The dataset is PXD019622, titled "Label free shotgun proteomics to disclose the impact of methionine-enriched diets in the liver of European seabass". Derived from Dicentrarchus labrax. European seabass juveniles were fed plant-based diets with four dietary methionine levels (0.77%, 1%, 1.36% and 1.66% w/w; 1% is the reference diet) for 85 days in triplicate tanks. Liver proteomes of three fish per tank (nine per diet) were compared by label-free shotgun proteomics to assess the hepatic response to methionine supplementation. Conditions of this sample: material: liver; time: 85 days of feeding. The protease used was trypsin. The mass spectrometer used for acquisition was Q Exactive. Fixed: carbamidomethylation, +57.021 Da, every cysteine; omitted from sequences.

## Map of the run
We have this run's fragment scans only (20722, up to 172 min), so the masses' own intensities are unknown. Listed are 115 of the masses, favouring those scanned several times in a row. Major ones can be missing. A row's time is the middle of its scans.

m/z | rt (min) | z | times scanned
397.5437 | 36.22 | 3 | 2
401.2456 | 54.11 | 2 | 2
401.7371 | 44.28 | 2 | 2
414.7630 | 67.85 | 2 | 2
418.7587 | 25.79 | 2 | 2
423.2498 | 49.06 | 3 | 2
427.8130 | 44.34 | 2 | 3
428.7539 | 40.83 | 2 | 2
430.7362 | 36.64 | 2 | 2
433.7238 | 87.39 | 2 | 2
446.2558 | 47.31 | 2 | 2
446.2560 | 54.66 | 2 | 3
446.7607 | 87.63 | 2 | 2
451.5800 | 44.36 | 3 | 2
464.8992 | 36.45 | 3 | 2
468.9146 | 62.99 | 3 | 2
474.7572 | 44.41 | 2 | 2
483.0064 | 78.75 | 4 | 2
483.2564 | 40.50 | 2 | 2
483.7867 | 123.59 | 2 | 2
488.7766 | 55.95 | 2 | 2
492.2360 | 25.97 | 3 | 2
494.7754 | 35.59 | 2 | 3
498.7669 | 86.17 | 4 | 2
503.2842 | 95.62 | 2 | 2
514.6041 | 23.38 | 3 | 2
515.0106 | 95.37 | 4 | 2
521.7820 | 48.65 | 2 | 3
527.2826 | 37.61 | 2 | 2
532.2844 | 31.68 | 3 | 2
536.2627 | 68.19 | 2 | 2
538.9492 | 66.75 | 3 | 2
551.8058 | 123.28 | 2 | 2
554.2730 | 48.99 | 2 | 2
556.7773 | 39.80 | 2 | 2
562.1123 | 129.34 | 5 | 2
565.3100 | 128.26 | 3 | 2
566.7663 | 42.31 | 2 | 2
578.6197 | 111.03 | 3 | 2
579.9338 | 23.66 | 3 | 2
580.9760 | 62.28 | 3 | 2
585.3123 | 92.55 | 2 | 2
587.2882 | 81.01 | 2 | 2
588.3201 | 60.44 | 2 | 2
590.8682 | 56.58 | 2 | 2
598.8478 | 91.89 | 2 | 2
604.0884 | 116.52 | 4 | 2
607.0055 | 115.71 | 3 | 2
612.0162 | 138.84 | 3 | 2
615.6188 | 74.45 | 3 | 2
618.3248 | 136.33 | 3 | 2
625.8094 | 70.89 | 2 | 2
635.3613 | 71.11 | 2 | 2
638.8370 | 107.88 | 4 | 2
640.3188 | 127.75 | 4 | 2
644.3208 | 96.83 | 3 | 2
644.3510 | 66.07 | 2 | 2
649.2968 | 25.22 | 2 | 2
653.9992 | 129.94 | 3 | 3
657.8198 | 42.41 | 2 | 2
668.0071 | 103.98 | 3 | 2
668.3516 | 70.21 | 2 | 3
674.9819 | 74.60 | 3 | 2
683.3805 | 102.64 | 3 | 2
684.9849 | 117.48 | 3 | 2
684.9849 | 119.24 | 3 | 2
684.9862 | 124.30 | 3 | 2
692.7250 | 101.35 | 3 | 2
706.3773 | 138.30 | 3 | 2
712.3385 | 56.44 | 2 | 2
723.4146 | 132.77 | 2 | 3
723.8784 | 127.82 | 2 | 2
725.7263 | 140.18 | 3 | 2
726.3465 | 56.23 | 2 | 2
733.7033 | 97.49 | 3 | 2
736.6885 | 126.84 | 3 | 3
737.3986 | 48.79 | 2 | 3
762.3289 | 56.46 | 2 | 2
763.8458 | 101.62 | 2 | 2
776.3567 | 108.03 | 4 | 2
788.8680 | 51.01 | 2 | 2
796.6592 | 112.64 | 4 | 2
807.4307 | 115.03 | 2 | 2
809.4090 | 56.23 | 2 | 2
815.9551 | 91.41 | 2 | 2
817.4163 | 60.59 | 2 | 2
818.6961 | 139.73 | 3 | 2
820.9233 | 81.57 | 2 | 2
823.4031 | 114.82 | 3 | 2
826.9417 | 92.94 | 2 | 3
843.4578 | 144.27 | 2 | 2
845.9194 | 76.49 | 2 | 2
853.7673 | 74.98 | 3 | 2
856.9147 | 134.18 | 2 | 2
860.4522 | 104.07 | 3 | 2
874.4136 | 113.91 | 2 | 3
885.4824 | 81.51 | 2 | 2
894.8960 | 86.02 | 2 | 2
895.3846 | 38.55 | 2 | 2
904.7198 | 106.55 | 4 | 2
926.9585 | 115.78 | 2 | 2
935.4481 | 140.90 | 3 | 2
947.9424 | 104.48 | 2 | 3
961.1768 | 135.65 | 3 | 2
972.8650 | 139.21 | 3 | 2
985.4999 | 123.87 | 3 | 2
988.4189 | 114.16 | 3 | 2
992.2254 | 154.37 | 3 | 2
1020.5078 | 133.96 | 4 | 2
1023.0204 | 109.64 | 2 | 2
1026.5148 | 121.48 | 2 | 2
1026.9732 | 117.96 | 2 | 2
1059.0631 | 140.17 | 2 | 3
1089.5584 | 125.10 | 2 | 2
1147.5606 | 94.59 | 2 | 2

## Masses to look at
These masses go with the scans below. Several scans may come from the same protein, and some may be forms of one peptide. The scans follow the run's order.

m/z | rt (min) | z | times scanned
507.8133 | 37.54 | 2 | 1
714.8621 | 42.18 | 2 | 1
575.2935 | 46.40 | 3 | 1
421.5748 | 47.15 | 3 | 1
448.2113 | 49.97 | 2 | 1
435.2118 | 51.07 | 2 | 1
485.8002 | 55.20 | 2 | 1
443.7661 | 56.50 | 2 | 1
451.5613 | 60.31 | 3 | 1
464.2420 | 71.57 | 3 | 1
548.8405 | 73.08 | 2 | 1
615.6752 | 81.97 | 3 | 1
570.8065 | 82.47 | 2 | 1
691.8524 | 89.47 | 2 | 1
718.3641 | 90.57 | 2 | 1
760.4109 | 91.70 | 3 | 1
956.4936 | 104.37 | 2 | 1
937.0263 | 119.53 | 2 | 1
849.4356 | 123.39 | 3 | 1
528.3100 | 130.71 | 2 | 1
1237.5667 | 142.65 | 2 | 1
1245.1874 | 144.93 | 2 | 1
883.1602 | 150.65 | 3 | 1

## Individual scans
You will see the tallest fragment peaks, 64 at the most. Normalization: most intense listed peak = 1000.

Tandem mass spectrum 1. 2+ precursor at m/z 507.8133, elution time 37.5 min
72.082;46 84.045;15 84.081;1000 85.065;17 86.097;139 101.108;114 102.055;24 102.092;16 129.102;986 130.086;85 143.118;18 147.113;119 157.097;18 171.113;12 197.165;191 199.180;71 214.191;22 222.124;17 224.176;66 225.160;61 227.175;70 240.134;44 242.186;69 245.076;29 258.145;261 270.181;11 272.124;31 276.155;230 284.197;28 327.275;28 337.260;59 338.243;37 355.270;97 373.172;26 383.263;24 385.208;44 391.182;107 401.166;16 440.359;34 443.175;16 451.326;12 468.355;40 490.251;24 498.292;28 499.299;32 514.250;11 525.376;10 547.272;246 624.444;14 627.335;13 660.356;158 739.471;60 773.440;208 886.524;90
Plausible peptides:
1. KLLIGVDEK	confident, 99%
From: ATP-citrate synthase (A0A8C4HXR0)
Identified fragments: 84.081: imm(K-NH3), 129.102: y1-H2O, 258.145: y2-H2O, 547.272: y5, 276.155: y2, 773.440: y7, 660.356: y6, 86.097: imm(L/I), 147.113: y1, 101.108: a1, 391.182: y3, 355.270: b3, 886.524: y8, 130.086: y1-NH3, 199.180: internal-LL-CO, 227.175: internal-LL, 242.186: b2, 224.176: b2-H2O, 225.160: b2-NH3, 739.471: b7, 337.260: b3-H2O, 72.082: imm(V), 385.208: internal-IGVD, 468.355: b4, 338.243: b3-NH3, 440.359: a4, 499.299: precursor-NH3^2+, 272.124: internal-GVD, 245.076: internal-DE, 284.197: internal-LIG, 327.275: a3, 373.172: y3-H2O, 102.055: imm(E), 383.263: internal-LIGV, 490.251: y4, 214.191: a2, 157.097: internal-GV, 143.118: internal-IG-CO, 401.166: internal-GVDE, 84.045: imm(E-H2O), 624.444: b6, 171.113: internal-IG, 451.326: b4-NH3, 270.181: internal-IGV, 525.376: b5

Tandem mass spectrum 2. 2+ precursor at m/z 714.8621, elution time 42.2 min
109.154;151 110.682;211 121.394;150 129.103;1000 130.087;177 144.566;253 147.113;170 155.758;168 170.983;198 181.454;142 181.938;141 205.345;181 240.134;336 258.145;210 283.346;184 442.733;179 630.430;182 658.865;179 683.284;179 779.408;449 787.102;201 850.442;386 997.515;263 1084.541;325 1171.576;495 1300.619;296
Plausible peptides:
1. KESSFATVTTAMR	confident, 99%
From: Xanthine dehydrogenase/oxidase (A0A8C4IQP1)
Identified fragments: 1171.576: y11, 779.408: y7, 240.134: b2-H2O, 1084.541: y10, 1300.619: y12, 997.515: y9, 258.145: b2

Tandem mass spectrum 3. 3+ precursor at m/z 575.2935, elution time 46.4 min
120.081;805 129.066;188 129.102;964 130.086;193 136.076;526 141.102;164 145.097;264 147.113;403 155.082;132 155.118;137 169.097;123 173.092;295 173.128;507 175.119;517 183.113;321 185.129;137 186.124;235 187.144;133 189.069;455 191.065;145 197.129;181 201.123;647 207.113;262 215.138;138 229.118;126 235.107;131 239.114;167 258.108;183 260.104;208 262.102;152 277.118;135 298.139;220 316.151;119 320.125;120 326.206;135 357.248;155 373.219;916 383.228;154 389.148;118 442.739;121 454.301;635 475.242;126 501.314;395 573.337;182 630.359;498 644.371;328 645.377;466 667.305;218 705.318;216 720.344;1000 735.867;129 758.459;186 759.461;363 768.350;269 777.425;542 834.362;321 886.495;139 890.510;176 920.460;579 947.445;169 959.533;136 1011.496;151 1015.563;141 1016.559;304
Plausible peptides:
1. KGFDQEEIFEKPTR	confident, 99%
From: DNA-directed RNA polymerase subunit beta (LOC127374471, A0A8C4H4W6)
Identified fragments: 373.219: y3, 120.081: imm(F), 777.425: y6, 175.119: y1, 630.359: y5, 501.314: y4, 834.362: b7, 186.124: b2, 705.318: b6, 890.510: y7, 947.445: b8, 169.097: b2-NH3, 320.125: internal-GFD

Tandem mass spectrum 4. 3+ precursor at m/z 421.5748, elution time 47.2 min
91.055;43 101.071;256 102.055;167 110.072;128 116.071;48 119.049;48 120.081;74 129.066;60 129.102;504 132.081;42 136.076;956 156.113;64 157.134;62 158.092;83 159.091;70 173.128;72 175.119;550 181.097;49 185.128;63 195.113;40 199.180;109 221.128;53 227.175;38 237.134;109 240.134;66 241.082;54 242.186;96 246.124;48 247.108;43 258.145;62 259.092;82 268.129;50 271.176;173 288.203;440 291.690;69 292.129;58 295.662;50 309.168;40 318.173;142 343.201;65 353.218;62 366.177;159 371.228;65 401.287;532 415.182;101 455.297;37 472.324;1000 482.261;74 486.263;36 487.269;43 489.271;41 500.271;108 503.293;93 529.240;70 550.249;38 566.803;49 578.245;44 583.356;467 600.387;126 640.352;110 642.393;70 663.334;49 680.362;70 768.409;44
Plausible peptides:
1. LKEEYQALIR	confident, 98%
From: Ubiquitin-fold modifier-conjugating enzyme 1 (ufc1, A0A8P4K7S6)
Identified fragments: 472.324: y4, 136.076: imm(Y), 175.119: y1, 401.287: y3, 583.356: y5-NH3, 288.203: y2, 101.071: imm(Q), 271.176: y2-NH3, 102.055: imm(E), 600.387: y5, 199.180: internal-LI-CO, 500.271: b4, 242.186: b2, 158.092: y1-NH3, 259.092: internal-EE, 482.261: b4-H2O, 240.134: internal-KE-H2O, 371.228: b3, 185.128: internal-AL, 353.218: b3-H2O, 157.134: internal-AL-CO, 258.145: internal-KE, 292.129: internal-YQ, 241.082: internal-EE-H2O, 663.334: b5, 566.803: y9-NH3^2+, 227.175: internal-LI, 550.249: internal-KEEY, 455.297: y4-NH3

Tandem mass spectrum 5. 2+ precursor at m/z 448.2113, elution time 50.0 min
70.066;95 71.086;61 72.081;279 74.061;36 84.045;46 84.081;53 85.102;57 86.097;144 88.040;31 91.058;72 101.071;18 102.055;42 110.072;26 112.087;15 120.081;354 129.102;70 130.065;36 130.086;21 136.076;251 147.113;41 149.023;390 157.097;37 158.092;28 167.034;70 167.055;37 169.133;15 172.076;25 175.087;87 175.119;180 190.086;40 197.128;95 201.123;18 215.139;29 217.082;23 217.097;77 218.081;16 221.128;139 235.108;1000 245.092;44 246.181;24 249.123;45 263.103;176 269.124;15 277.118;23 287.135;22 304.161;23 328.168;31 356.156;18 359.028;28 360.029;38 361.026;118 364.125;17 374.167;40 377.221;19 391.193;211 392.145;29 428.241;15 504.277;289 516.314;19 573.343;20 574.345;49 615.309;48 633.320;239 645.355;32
Plausible peptides:
1. DFEISER	confident, 99%
From: Zgc:64106 (zgc:64106, A0A8P4GEM3)
Identified fragments: 235.108: a2, 120.081: imm(F), 504.277: y4, 633.320: y5, 391.193: y3, 175.119: y1, 263.103: b2, 86.097: imm(L/I), 615.309: y5-H2O, 84.045: imm(E-H2O), 249.123: internal-FE-CO, 245.092: b2-H2O, 102.055: imm(E), 374.167: y3-NH3, 88.040: a1, 392.145: b3, 158.092: y1-NH3, 277.118: internal-FE, 304.161: y2, 217.082: internal-SE, 287.135: y2-NH3, 201.123: internal-IS, 112.087: imm(R-NH3)

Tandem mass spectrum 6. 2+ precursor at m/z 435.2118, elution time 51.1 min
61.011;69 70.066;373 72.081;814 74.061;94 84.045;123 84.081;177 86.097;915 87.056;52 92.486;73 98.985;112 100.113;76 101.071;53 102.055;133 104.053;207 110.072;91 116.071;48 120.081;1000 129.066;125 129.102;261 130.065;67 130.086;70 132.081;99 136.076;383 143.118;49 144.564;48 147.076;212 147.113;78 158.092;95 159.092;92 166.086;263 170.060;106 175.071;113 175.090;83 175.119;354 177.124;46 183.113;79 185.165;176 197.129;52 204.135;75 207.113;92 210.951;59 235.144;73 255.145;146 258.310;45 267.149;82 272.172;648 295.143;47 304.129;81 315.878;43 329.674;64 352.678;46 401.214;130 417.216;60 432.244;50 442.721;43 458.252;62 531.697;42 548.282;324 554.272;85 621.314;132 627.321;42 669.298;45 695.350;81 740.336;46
Plausible peptides:
1. SSFFEPR	confident, 99%
From: Xanthine dehydrogenase/oxidase (A0A8C4IQP1)
Identified fragments: 120.081: imm(F), 272.172: y2, 70.066: imm(P), 175.119: y1, 548.282: y4, 147.076: a2, 255.145: y2-NH3, 102.055: imm(E), 401.214: y3, 84.045: imm(E-H2O), 175.071: b2, 158.092: y1-NH3, 304.129: b3-H2O, 695.350: y5

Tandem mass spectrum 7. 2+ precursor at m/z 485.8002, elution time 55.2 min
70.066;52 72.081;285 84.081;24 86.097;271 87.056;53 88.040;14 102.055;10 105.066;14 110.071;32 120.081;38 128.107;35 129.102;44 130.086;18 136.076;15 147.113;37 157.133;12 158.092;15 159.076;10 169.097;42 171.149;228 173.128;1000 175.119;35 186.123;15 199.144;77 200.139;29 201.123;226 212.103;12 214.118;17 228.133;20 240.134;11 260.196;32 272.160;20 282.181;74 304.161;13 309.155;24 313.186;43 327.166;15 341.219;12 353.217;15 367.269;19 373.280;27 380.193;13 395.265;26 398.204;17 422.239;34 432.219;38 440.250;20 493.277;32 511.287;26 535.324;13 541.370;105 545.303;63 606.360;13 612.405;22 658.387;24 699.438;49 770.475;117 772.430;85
Plausible peptides:
1. SIASAPALIK	confident, 99%
From: Complement component C9 (A0A8C4F532)
Identified fragments: 173.128: a2, 86.097: imm(L/I), 201.123: b2, 770.475: y8, 541.370: y5, 282.181: internal-PAL, 70.066: imm(P), 699.438: y7, 129.102: y1-H2O, 169.097: internal-AP, 147.113: y1, 260.196: y2, 373.280: y3, 395.265: internal-PALI, 84.081: imm(K-NH3), 612.405: y6, 272.160: b3, 130.086: y1-NH3, 327.166: internal-ASAP, 353.217: internal-APAL, 341.219: y7-H2O^2+, 240.134: internal-APA, 159.076: internal-AS

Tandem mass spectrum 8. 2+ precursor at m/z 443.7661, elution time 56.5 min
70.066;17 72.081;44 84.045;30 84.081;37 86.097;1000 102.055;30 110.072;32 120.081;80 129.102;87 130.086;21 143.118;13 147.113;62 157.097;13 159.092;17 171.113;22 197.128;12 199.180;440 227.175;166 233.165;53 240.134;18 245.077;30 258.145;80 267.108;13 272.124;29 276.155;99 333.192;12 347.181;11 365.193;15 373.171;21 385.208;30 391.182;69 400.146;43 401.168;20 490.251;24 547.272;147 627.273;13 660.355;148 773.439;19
Against scan 1, this peptide measures about 128.09 Da lighter. Recurring here: that scan's y1, y2, y3, y4, y5, y6 and y7. Shifted by that mass: that scan's b3 to 227.175 (b2 here).
Plausible peptides:
1. LLIGVDEK	confident, 99%
From: ATP-citrate synthase (A0A8C4HXR0)
Identified fragments: 86.097: imm(L/I), 199.180: a2, 227.175: b2, 660.355: y6, 547.272: y5, 276.155: y2, 129.102: y1-H2O, 258.145: y2-H2O, 391.182: y3, 147.113: y1, 72.081: imm(V), 84.081: imm(K-NH3), 385.208: internal-IGVD, 84.045: imm(E-H2O), 102.055: imm(E), 245.077: internal-DE, 272.124: internal-GVD, 490.251: y4, 171.113: internal-IG, 130.086: y1-NH3, 373.171: y3-H2O, 401.168: internal-GVDE, 773.439: y7, 143.118: internal-IG-CO, 157.097: internal-GV

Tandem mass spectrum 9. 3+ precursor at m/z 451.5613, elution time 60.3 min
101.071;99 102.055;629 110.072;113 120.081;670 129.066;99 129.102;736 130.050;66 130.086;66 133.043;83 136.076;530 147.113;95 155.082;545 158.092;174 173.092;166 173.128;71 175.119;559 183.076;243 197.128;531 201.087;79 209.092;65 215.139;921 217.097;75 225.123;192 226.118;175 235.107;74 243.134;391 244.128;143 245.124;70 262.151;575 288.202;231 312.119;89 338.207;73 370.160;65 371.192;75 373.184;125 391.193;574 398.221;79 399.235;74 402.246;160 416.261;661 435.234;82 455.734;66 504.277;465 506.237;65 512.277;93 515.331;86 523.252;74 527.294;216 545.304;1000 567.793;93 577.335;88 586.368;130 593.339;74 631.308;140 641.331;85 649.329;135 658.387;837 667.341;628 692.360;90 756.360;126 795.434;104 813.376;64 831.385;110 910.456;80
Plausible peptides:
1. EAELDKYLESR	confident, 99%
From: Protein phosphatase 1A (ppm1aa, A0A8C4GWF7)
Identified fragments: 102.055: a1, 667.341: y5, 262.151: y2, 391.193: y3, 175.119: y1, 136.076: imm(Y), 504.277: y4, 183.076: b2-H2O, 158.092: y1-NH3, 173.092: a2, 244.128: y4-NH3^2+, 649.329: y5-H2O, 373.184: y3-H2O, 831.385: b7-H2O, 795.434: y6, 567.793: y9-H2O^2+, 512.277: y8^2+, 312.119: b3-H2O, 910.456: y7, 398.221: y6^2+, 201.087: b2, 245.124: y2-NH3, 455.734: y7^2+

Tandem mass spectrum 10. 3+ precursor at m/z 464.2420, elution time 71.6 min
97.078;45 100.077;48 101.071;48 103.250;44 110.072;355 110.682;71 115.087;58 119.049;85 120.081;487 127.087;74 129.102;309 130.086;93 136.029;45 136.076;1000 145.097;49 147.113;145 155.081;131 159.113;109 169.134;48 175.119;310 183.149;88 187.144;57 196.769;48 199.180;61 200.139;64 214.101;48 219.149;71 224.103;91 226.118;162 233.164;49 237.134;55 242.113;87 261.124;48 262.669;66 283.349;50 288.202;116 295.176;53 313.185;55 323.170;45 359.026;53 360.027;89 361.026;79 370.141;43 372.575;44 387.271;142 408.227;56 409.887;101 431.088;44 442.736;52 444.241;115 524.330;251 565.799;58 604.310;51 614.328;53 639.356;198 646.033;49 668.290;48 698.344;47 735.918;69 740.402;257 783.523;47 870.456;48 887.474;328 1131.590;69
Plausible peptides:
1. YPGSVFTDHVLR	confident, 99%
From: ATP-citrate synthase (A0A8C4HXR0)
Identified fragments: 136.076: imm(Y), 120.081: imm(F), 110.072: imm(H), 887.474: y7, 175.119: y1, 740.402: y6, 524.330: y4, 639.356: y5, 387.271: y3, 155.081: internal-PG, 288.202: y2, 444.241: y7^2+, 409.887: y11^3+, 224.103: internal-PGS-H2O, 242.113: internal-PGS, 127.087: internal-PG-CO, 262.669: y4^2+, 565.799: y10^2+, 237.134: internal-HV, 614.328: y11^2+, 261.124: b2

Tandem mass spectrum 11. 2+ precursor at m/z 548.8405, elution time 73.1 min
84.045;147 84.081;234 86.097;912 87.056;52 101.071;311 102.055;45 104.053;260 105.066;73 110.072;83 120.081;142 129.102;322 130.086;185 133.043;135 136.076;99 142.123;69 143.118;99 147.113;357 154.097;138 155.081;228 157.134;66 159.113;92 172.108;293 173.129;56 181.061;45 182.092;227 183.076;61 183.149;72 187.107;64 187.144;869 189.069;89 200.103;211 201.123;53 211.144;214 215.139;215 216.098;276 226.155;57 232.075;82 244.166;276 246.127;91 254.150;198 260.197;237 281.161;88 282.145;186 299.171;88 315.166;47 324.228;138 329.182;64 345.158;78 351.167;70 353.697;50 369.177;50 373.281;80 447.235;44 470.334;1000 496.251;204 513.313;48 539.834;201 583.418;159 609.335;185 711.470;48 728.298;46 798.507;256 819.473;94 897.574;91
Plausible peptides:
1. QAVSQIPLLK	confident, 99%
From: Ubiquitin-fold modifier-conjugating enzyme 1 (ufc1, A0A8P4K7S6)
Identified fragments: 470.334: y4, 86.097: imm(L/I), 147.113: y1, 129.102: y1-H2O, 101.071: a1, 172.108: a2, 216.098: internal-SQ, 798.507: y7, 260.197: y2, 84.081: imm(K-NH3), 182.092: b2-H2O, 211.144: internal-IP, 200.103: b2, 496.251: b5-H2O, 539.834: precursor-H2O^2+, 282.145: b3-NH3, 609.335: b6-H2O, 130.086: y1-NH3, 583.418: y5, 84.045: imm(Q-NH3), 324.228: internal-IPL, 819.473: b8-H2O, 159.113: internal-VS-CO, 897.574: y8, 299.171: b3, 281.161: b3-H2O, 373.281: y3, 183.149: internal-IP-CO, 329.182: internal-SQI, 187.107: internal-VS, 183.076: b2-NH3, 369.177: b4-NH3, 711.470: y6, 315.166: internal-VSQ

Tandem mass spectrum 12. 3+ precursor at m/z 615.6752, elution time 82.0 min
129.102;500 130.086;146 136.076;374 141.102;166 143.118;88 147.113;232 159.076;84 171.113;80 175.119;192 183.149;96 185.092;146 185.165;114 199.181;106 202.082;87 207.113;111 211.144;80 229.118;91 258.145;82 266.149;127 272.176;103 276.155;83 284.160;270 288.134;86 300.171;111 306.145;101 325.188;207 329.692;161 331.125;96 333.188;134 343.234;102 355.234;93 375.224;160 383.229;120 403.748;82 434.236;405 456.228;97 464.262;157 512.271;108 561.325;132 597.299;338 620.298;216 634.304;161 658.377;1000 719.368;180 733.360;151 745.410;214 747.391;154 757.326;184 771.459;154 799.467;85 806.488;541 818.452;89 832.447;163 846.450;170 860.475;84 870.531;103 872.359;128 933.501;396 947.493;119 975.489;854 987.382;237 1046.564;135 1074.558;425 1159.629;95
Plausible peptides:
1. FSARPSSLEVIPSVVEK	confident, 99%
From: 2-hydroxyacyl-CoA lyase 1 (hacl1, A0A8C4H9B8)
Identified fragments: 658.377: y6, 975.489: b9, 129.102: y1-H2O, 1074.558: b10, 284.160: internal-PSV, 147.113: y1, 846.450: b8, 329.692: y6^2+, 375.224: y3, 771.459: y7, 733.360: b7, 130.086: y1-NH3, 1046.564: a10, 561.325: y5, 266.149: internal-PSV-H2O, 383.229: internal-PSVV, 947.493: a9, 207.113: a2, 512.271: internal-PSVVE, 870.531: y8, 306.145: b3, 818.452: a8, 288.134: b3-H2O, 276.155: y2, 258.145: y2-H2O

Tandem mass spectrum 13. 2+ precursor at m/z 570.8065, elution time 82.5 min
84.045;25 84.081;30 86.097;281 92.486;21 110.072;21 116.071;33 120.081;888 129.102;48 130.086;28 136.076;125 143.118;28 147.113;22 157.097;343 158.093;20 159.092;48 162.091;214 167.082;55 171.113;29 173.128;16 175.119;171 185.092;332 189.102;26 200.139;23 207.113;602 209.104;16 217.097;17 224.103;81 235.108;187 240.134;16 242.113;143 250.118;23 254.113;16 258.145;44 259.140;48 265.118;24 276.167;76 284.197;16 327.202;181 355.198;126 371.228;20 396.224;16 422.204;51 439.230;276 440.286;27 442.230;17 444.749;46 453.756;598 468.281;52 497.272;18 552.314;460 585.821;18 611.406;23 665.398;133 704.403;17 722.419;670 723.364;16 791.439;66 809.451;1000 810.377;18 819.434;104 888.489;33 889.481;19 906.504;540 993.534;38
Plausible peptides:
1. FSPSGLLYTR	confident, 99%
From: Xanthine dehydrogenase/oxidase (A0A8C4IQP1)
Identified fragments: 809.451: y7, 120.081: imm(F), 722.419: y6, 207.113: a2, 453.756: y8^2+, 906.504: y8, 552.314: y4, 157.097: internal-SP-CO, 185.092: internal-SP, 86.097: imm(L/I), 439.230: y3, 235.108: b2, 175.119: y1, 242.113: internal-PSG, 665.398: y5, 355.198: internal-PSGL, 136.076: imm(Y), 224.103: internal-PSG-H2O, 276.167: y2, 791.439: y7-H2O, 167.082: internal-SP-H2O, 468.281: internal-PSGLL, 422.204: y3-NH3, 259.140: y2-NH3, 444.749: y8-H2O^2+, 258.145: internal-SGL, 993.534: y9, 888.489: y8-H2O, 171.113: internal-GL, 143.118: internal-GL-CO, 265.118: internal-YT, 158.093: y1-NH3, 371.228: internal-SGLL, 889.481: y8-NH3, 497.272: y9^2+, 704.403: y6-H2O, 217.097: b2-H2O, 284.197: internal-GLL, 240.134: internal-SGL-H2O, 396.224: y7-H2O^2+

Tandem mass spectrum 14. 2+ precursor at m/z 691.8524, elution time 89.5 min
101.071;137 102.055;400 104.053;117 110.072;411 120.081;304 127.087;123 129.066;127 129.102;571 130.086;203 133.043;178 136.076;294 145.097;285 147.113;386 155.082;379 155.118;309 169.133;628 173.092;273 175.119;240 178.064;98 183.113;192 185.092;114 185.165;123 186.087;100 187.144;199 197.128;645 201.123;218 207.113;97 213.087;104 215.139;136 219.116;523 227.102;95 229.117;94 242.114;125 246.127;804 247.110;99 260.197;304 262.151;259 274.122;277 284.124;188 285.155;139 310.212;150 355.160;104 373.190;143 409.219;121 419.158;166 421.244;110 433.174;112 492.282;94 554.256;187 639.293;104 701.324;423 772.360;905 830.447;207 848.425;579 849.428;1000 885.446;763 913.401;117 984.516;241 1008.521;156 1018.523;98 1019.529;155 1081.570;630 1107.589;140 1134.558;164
Plausible peptides:
1. ATEPVIAFYESR	confident, 99%
From: Adenylate kinase isoenzyme 1 (AK1, A0A8C4DBM1)
Identified fragments: 772.360: y6, 885.446: y7, 1081.570: y9, 701.324: y5, 102.055: imm(E), 155.082: b2-H2O, 120.081: imm(F), 136.076: imm(Y), 145.097: a2, 173.092: b2, 262.151: y2, 984.516: y8, 175.119: y1, 284.124: b3-H2O, 554.256: y4, 310.212: internal-PVI

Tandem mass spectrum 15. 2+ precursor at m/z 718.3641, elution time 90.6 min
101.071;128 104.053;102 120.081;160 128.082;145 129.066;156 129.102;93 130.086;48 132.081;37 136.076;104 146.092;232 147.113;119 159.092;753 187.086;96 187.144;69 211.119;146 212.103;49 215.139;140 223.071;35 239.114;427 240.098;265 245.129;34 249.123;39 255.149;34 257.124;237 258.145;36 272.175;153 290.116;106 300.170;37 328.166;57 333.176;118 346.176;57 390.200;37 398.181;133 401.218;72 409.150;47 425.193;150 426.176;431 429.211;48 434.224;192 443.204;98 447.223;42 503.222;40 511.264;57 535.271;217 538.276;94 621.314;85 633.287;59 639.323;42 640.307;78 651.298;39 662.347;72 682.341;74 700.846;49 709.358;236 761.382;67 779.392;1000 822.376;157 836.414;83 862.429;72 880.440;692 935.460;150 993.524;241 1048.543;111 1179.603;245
Plausible peptides:
1. QQWITPFTTGEK	confident, 99%
From: Short-chain specific acyl-CoA dehydrogenase, mitochondrial (acads, A0A8C4H9R0)
Identified fragments: 779.392: y7, 159.092: imm(W), 880.440: y8, 426.176: b3-NH3, 239.114: b2-H2O, 240.098: b2-NH3, 1179.603: y10, 993.524: y9, 257.124: b2, 709.358: precursor-H2O^2+, 535.271: y5, 434.224: y4, 120.081: imm(F), 272.175: internal-WI-CO, 425.193: b3-H2O, 215.139: internal-IT, 101.071: a1, 147.113: y1, 333.176: y3, 443.204: b3, 538.276: b4-H2O, 129.102: y1-H2O, 640.307: b5-NH3, 682.341: y6, 862.429: y8-H2O, 401.218: internal-WIT, 187.144: internal-IT-CO, 761.382: y7-H2O, 633.287: internal-PFTTGE, 328.166: internal-TPF-H2O, 346.176: internal-TPF, 130.086: y1-NH3, 447.223: internal-TPFT, 639.323: b5-H2O, 249.123: internal-FT, 300.170: internal-WI, 390.200: y7^2+, 258.145: y2-H2O, 245.129: internal-PF

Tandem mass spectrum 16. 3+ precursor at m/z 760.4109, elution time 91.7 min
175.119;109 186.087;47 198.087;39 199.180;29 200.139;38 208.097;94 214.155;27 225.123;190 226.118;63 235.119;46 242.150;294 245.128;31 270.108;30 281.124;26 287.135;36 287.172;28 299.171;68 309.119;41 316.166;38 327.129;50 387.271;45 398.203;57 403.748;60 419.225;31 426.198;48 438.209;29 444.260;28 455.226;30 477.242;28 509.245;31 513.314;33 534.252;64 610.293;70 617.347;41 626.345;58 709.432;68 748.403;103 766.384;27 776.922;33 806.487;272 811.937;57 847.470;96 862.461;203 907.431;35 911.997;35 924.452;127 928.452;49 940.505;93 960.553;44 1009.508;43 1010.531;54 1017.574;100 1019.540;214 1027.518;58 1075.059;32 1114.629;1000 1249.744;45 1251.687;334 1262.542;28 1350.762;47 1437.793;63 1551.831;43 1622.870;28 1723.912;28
Plausible peptides:
1. LQGTGVTANSVHPGIVMTEVLR	confident, 99%
From: Zgc:64106 (zgc:64106, A0A8P4GEM3)
Identified fragments: 1114.629: y10, 1251.687: y11, 242.150: b2, 1019.540: y20^2+, 862.461: y16^2+, 225.123: b2-NH3, 175.119: y1, 748.403: y6, 1017.574: y9, 847.470: y7, 940.505: y18^2+, 299.171: b3, 1437.793: y13, 626.345: y11^2+, 811.937: y15^2+, 1010.531: b11-H2O, 1350.762: y12, 186.087: internal-QG, 235.119: internal-HP, 387.271: y3, 960.553: y8, 1551.831: y14, 617.347: y11-H2O^2+, 287.135: internal-QGT, 911.997: y17^2+, 1075.059: y21-NH3^2+, 438.209: internal-NSVH, 1723.912: y16, 1622.870: y15, 214.155: a2

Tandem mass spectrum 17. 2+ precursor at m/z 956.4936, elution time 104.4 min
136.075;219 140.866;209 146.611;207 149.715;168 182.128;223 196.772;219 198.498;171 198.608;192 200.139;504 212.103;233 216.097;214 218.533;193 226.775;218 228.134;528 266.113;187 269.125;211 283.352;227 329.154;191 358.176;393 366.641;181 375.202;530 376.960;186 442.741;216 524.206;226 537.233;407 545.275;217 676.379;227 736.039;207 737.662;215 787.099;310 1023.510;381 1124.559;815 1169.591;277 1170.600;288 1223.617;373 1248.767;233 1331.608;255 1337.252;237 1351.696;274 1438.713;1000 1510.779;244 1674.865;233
Plausible peptides:
1. QVFVSQVTTETEFLQR	fairly confident, 90%
From: Protein transport protein Sec31A (SEC31A, E6ZHJ5)
Identified fragments: 1438.713: y12, 1124.559: y9, 375.202: b3, 228.134: b2, 200.139: a2, 358.176: b3-NH3, 1023.510: y8, 1223.617: y10, 1351.696: y11

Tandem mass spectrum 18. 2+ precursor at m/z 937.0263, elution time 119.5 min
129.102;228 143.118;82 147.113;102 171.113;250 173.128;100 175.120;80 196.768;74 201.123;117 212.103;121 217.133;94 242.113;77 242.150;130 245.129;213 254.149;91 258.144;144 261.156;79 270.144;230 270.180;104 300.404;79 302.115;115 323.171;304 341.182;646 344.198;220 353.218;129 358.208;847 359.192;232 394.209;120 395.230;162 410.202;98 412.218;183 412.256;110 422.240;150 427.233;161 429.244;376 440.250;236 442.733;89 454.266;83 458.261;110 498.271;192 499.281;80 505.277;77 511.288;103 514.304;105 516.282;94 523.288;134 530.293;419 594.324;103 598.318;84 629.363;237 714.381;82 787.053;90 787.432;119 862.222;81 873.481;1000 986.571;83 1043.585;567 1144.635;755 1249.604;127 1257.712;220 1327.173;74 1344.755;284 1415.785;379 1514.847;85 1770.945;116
Plausible peptides:
1. VASTVASLTGLPFVTAPNK	confident, 99%
From: Fumarate hydratase, mitochondrial (fh, A0A8P4K5Y6)
Identified fragments: 873.481: y8, 358.208: y3, 1144.635: y11, 341.182: b4-H2O, 1043.585: y10, 530.293: y5, 1415.785: y14, 429.244: y4, 1344.755: y13, 171.113: b2, 629.363: y6, 440.250: b5-H2O, 359.192: b4, 270.144: internal-TAP, 129.102: y1-H2O, 344.198: internal-PFV, 1257.712: y12, 245.129: internal-PF, 412.218: y4-NH3, 258.144: b3, 212.103: internal-PN, 201.123: internal-TV, 458.261: b5, 511.288: b6-H2O, 147.113: y1, 173.128: internal-TV-CO, 217.133: internal-PF-CO, 516.282: internal-PFVTA, 1514.847: y15, 598.318: b7-H2O, 986.571: y9, 143.118: a2, 261.156: y2

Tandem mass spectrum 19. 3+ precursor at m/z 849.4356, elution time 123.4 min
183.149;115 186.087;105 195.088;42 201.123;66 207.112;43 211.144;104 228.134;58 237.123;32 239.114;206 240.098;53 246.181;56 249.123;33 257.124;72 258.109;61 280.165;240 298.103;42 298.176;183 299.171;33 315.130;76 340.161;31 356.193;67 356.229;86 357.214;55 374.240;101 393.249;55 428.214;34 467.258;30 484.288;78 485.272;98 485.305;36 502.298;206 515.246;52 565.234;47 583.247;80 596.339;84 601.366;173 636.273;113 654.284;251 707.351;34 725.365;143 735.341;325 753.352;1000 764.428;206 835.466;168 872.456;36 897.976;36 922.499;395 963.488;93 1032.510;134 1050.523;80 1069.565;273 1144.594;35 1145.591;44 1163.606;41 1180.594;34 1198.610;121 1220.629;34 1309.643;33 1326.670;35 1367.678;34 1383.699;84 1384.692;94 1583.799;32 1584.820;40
Plausible peptides:
1. THTQDAVPLSLGQEFSAYVQQVK	confident, 99%
From: Fumarate hydratase, mitochondrial (fh, A0A8P4K5Y6)
Identified fragments: 753.352: b7, 922.499: y8, 735.341: b7-H2O, 1069.565: y9, 654.284: b6, 280.165: internal-PLS-H2O, 502.298: y4, 239.114: b2, 764.428: y6, 298.176: internal-PLS, 601.366: y5, 835.466: y7, 1032.510: b10-H2O, 1198.610: y10, 183.149: internal-PL-CO, 636.273: b6-H2O, 186.087: internal-GQ, 211.144: internal-PL, 374.240: y3, 485.272: y4-NH3, 1384.692: y12 iso1, 963.488: b9, 356.229: y3-H2O, 596.339: internal-PLSLGQ, 1383.699: y12, 1050.523: b10, 583.247: b5, 484.288: y4-H2O, 315.130: internal-QDA, 257.124: internal-QQ, 356.193: internal-VQQ, 201.123: internal-LS, 258.109: internal-QE, 228.134: internal-VQ, 246.181: y2, 357.214: y3-NH3, 240.098: internal-QE-H2O, 565.234: b5-H2O, 1145.591: b11-H2O, 1163.606: b11, 1326.670: y11, 428.214: internal-LGQE, 1220.629: b12, 1180.594: y10-H2O, 1309.643: y11-NH3, 299.171: internal-LGQ, 1583.799: y14, 340.161: b3

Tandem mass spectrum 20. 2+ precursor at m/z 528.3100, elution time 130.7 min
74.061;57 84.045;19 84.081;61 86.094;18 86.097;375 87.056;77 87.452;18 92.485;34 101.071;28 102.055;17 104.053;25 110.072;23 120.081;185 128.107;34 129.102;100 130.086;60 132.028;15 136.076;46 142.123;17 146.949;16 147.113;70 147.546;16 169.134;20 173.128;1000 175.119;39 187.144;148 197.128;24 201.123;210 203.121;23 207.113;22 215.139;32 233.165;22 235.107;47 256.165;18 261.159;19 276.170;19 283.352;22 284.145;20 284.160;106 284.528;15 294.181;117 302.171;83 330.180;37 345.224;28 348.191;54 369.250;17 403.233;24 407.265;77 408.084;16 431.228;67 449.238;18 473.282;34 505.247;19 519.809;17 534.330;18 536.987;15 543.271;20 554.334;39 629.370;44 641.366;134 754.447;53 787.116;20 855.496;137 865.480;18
Plausible peptides:
1. SLTLSFLFK	confident, 99%
From: Xanthine dehydrogenase/oxidase (A0A8C4IQP1)
Identified fragments: 173.128: a2, 86.097: imm(L/I), 201.123: b2, 120.081: imm(F), 187.144: internal-LT-CO, 855.496: y7, 641.366: y5, 294.181: y2, 284.160: b3-H2O, 129.102: y1-H2O, 302.171: b3, 407.265: y3, 147.113: y1, 84.081: imm(K-NH3), 130.086: y1-NH3, 74.061: imm(T), 348.191: internal-LSF, 754.447: y6, 235.107: internal-SF, 554.334: y4, 330.180: internal-LSF-H2O, 215.139: internal-LT, 197.128: internal-LT-H2O, 233.165: internal-FL-CO, 207.113: internal-SF-CO, 261.159: internal-FL, 276.170: y2-H2O, 449.238: internal-TLSF

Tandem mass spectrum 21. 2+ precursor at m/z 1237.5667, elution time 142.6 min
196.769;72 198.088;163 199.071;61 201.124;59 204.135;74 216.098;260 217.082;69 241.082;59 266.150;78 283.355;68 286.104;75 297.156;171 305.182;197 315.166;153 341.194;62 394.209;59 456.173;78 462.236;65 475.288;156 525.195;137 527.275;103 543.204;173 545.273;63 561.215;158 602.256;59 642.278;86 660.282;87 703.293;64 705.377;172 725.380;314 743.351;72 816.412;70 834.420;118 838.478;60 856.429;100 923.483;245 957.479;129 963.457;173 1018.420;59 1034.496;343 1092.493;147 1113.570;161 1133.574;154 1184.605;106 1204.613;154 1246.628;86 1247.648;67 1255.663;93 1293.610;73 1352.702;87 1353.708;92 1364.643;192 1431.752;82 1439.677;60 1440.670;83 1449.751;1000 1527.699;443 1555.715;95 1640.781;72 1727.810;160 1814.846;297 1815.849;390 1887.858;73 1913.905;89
Plausible peptides:
1. SSEEGAVSSIYCAVAEETEGITGK	confident, 98%
From: Zgc:64106 (zgc:64106, A0A8P4GEM3)
Identified fragments: 1527.699: y14, 1815.849: y17 iso1, 1034.496: y10, 1814.846: y17, 305.182: y3, 1364.643: y13, 963.457: y9, 543.204: b6-H2O, 705.377: y7, 1727.810: y16, 561.215: b6, 475.288: y5, 1204.613: y12, 1133.574: y11, 315.166: internal-GAVS, 1092.493: b11-H2O, 834.420: y8, 1913.905: y18, 660.282: b7, 642.278: b7-H2O, 286.104: b3-H2O, 204.135: y2, 1640.781: y15, 816.412: y8-H2O, 217.082: internal-SE, 199.071: internal-SE-H2O, 201.124: internal-SI

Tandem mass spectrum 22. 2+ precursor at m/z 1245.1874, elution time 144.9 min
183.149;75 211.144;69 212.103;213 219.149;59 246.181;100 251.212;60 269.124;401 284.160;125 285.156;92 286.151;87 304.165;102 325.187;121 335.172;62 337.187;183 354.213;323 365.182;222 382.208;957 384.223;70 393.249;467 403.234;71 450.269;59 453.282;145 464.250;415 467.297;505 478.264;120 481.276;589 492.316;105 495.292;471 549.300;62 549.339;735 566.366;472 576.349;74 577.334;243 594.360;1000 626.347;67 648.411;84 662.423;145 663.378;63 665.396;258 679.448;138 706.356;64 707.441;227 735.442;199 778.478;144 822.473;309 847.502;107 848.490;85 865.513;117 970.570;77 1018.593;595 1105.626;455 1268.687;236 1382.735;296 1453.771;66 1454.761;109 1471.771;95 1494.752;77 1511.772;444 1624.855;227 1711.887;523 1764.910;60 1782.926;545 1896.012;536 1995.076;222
Plausible peptides:
1. LPNGLVIASLENYSPVSSVGVFVK	confident, 99%
From: Ubiquinol-cytochrome c reductase core protein 2a (LOC127356605, A0A8C4GW69)
Identified fragments: 594.360: b6, 382.208: b4, 549.339: y5, 1018.593: y10, 481.276: internal-PNGLV, 1782.926: y17, 1896.012: y18, 1711.887: y16, 467.297: a5, 566.366: a6, 495.292: b5, 393.249: y3, 1105.626: y11, 1511.772: y14, 269.124: internal-PNG, 354.213: a4, 822.473: y8, 1382.735: y13, 577.334: b6-NH3, 1268.687: y12, 707.441: b7, 1624.855: y15, 1995.076: y19, 365.182: b4-NH3, 212.103: internal-PN, 735.442: y7, 778.478: b8, 679.448: a7, 284.160: internal-SPV, 325.187: b3, 478.264: b5-NH3, 865.513: b9, 1454.761: b14-NH3, 847.502: b9-H2O, 492.316: y4, 304.165: internal-GVF, 246.181: y2, 1471.771: b14, 285.156: internal-NGL, 848.490: b9-NH3, 648.411: y6, 1494.752: y14-NH3, 183.149: a2, 576.349: b6-H2O, 403.234: internal-VGVF, 384.223: internal-NGLV, 211.144: b2, 1453.771: b14-H2O, 1764.910: y17-H2O

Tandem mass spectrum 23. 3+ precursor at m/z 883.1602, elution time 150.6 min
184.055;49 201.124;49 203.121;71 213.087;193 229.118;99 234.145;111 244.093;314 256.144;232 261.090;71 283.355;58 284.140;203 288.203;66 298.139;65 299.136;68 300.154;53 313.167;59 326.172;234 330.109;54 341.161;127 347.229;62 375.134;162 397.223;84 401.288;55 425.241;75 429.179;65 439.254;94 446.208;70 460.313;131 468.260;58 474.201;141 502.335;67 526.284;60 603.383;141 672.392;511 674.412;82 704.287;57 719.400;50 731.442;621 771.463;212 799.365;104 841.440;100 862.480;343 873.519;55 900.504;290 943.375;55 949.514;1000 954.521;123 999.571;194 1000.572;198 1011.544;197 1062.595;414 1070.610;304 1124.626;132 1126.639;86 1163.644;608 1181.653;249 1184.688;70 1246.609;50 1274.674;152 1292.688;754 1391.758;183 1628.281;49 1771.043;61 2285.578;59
Plausible peptides:
1. FGLAHLMALGLGPWLAVEVPDLISK	confident, 99%
From: Ubiquitin-fold modifier-conjugating enzyme 1 (ufc1, A0A8P4K7S6)
Identified fragments: 1163.644: b12-H2O, 672.392: y6, 1070.610: y10, 900.504: y8, 1181.653: b12, 326.172: internal-EVP, 771.463: y7, 1000.572: y9 iso1, 1011.544: b10, 999.571: y9, 1124.626: b11, 460.313: y4, 341.161: internal-GPW, 954.521: b9, 234.145: y2, 841.440: b8, 439.254: internal-PDLI, 397.223: internal-PWL, 425.241: internal-VEVP, 347.229: y3, 526.284: internal-PDLIS, 468.260: internal-PWLA, 300.154: internal-AVE

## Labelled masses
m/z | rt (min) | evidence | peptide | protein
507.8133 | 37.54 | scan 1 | KLLIGVDEK | ATP-citrate synthase (A0A8C4HXR0)
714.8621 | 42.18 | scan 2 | KESSFATVTTAMR | Xanthine dehydrogenase/oxidase (A0A8C4IQP1)
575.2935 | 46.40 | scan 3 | KGFDQEEIFEKPTR | DNA-directed RNA polymerase subunit beta (A0A8C4H4W6)
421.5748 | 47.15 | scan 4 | LKEEYQALIR | ufc1
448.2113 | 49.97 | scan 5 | DFEISER | Zgc:64106 (A0A8P4GEM3)
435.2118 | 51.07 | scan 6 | SSFFEPR | Xanthine dehydrogenase/oxidase (A0A8C4IQP1)
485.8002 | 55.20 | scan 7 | SIASAPALIK | Complement component C9 (A0A8C4F532)
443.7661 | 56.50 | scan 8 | LLIGVDEK | ATP-citrate synthase (A0A8C4HXR0)
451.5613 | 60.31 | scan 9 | EAELDKYLESR | ppm1aa
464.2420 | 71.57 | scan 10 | YPGSVFTDHVLR | ATP-citrate synthase (A0A8C4HXR0)
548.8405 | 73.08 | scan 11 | QAVSQIPLLK | ufc1
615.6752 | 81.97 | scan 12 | FSARPSSLEVIPSVVEK | hacl1
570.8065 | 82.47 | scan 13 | FSPSGLLYTR | Xanthine dehydrogenase/oxidase (A0A8C4IQP1)
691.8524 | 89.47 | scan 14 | ATEPVIAFYESR | AK1
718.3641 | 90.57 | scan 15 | QQWITPFTTGEK | acads
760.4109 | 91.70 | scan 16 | LQGTGVTANSVHPGIVMTEVLR | Zgc:64106 (A0A8P4GEM3)
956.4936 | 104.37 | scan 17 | QVFVSQVTTETEFLQR | SEC31A
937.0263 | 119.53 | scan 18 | VASTVASLTGLPFVTAPNK | Fumarate hydratase, mitochondrial (A0A8P4K5Y6)
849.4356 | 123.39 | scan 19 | THTQDAVPLSLGQEFSAYVQQVK | Fumarate hydratase, mitochondrial (A0A8P4K5Y6)
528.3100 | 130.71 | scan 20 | SLTLSFLFK | Xanthine dehydrogenase/oxidase (A0A8C4IQP1)
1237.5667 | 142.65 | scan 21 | SSEEGAVSSIYCAVAEETEGITGK | Zgc:64106 (A0A8P4GEM3)
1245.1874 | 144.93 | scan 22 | LPNGLVIASLENYSPVSSVGVFVK | Ubiquinol-cytochrome c reductase core protein 2a (A0A8C4GW69)
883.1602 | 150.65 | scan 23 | FGLAHLMALGLGPWLAVEVPDLISK | ufc1

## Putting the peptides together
- Scans 1, 8 and 10: 3 peptides of ATP-citrate synthase (A0A8C4HXR0). These scans cover residues 151-159 and 709-720 of its 1118 residues.
- Scans 2, 6, 13 and 20: 4 peptides of Xanthine dehydrogenase/oxidase (A0A8C4IQP1). These scans cover residues 433-445, 516-524, 715-721 and 1223-1232 of its 1339 residues.
- Scans 4, 11 and 23: 3 peptides of Ubiquitin-fold modifier-conjugating enzyme 1 (ufc1, A0A8P4K7S6). These scans cover residues 8-17, 32-41 and 132-156 of its 171 residues.
- Scans 5, 16 and 21: 3 peptides of Zgc:64106 (zgc:64106, A0A8P4GEM3). These scans cover residues 243-264, 284-307 and 331-337 of its 342 residues.
- Scans 18 and 19: 2 peptides of Fumarate hydratase, mitochondrial (fh, A0A8P4K5Y6). These scans cover residues 223-245 and 282-300 of its 499 residues.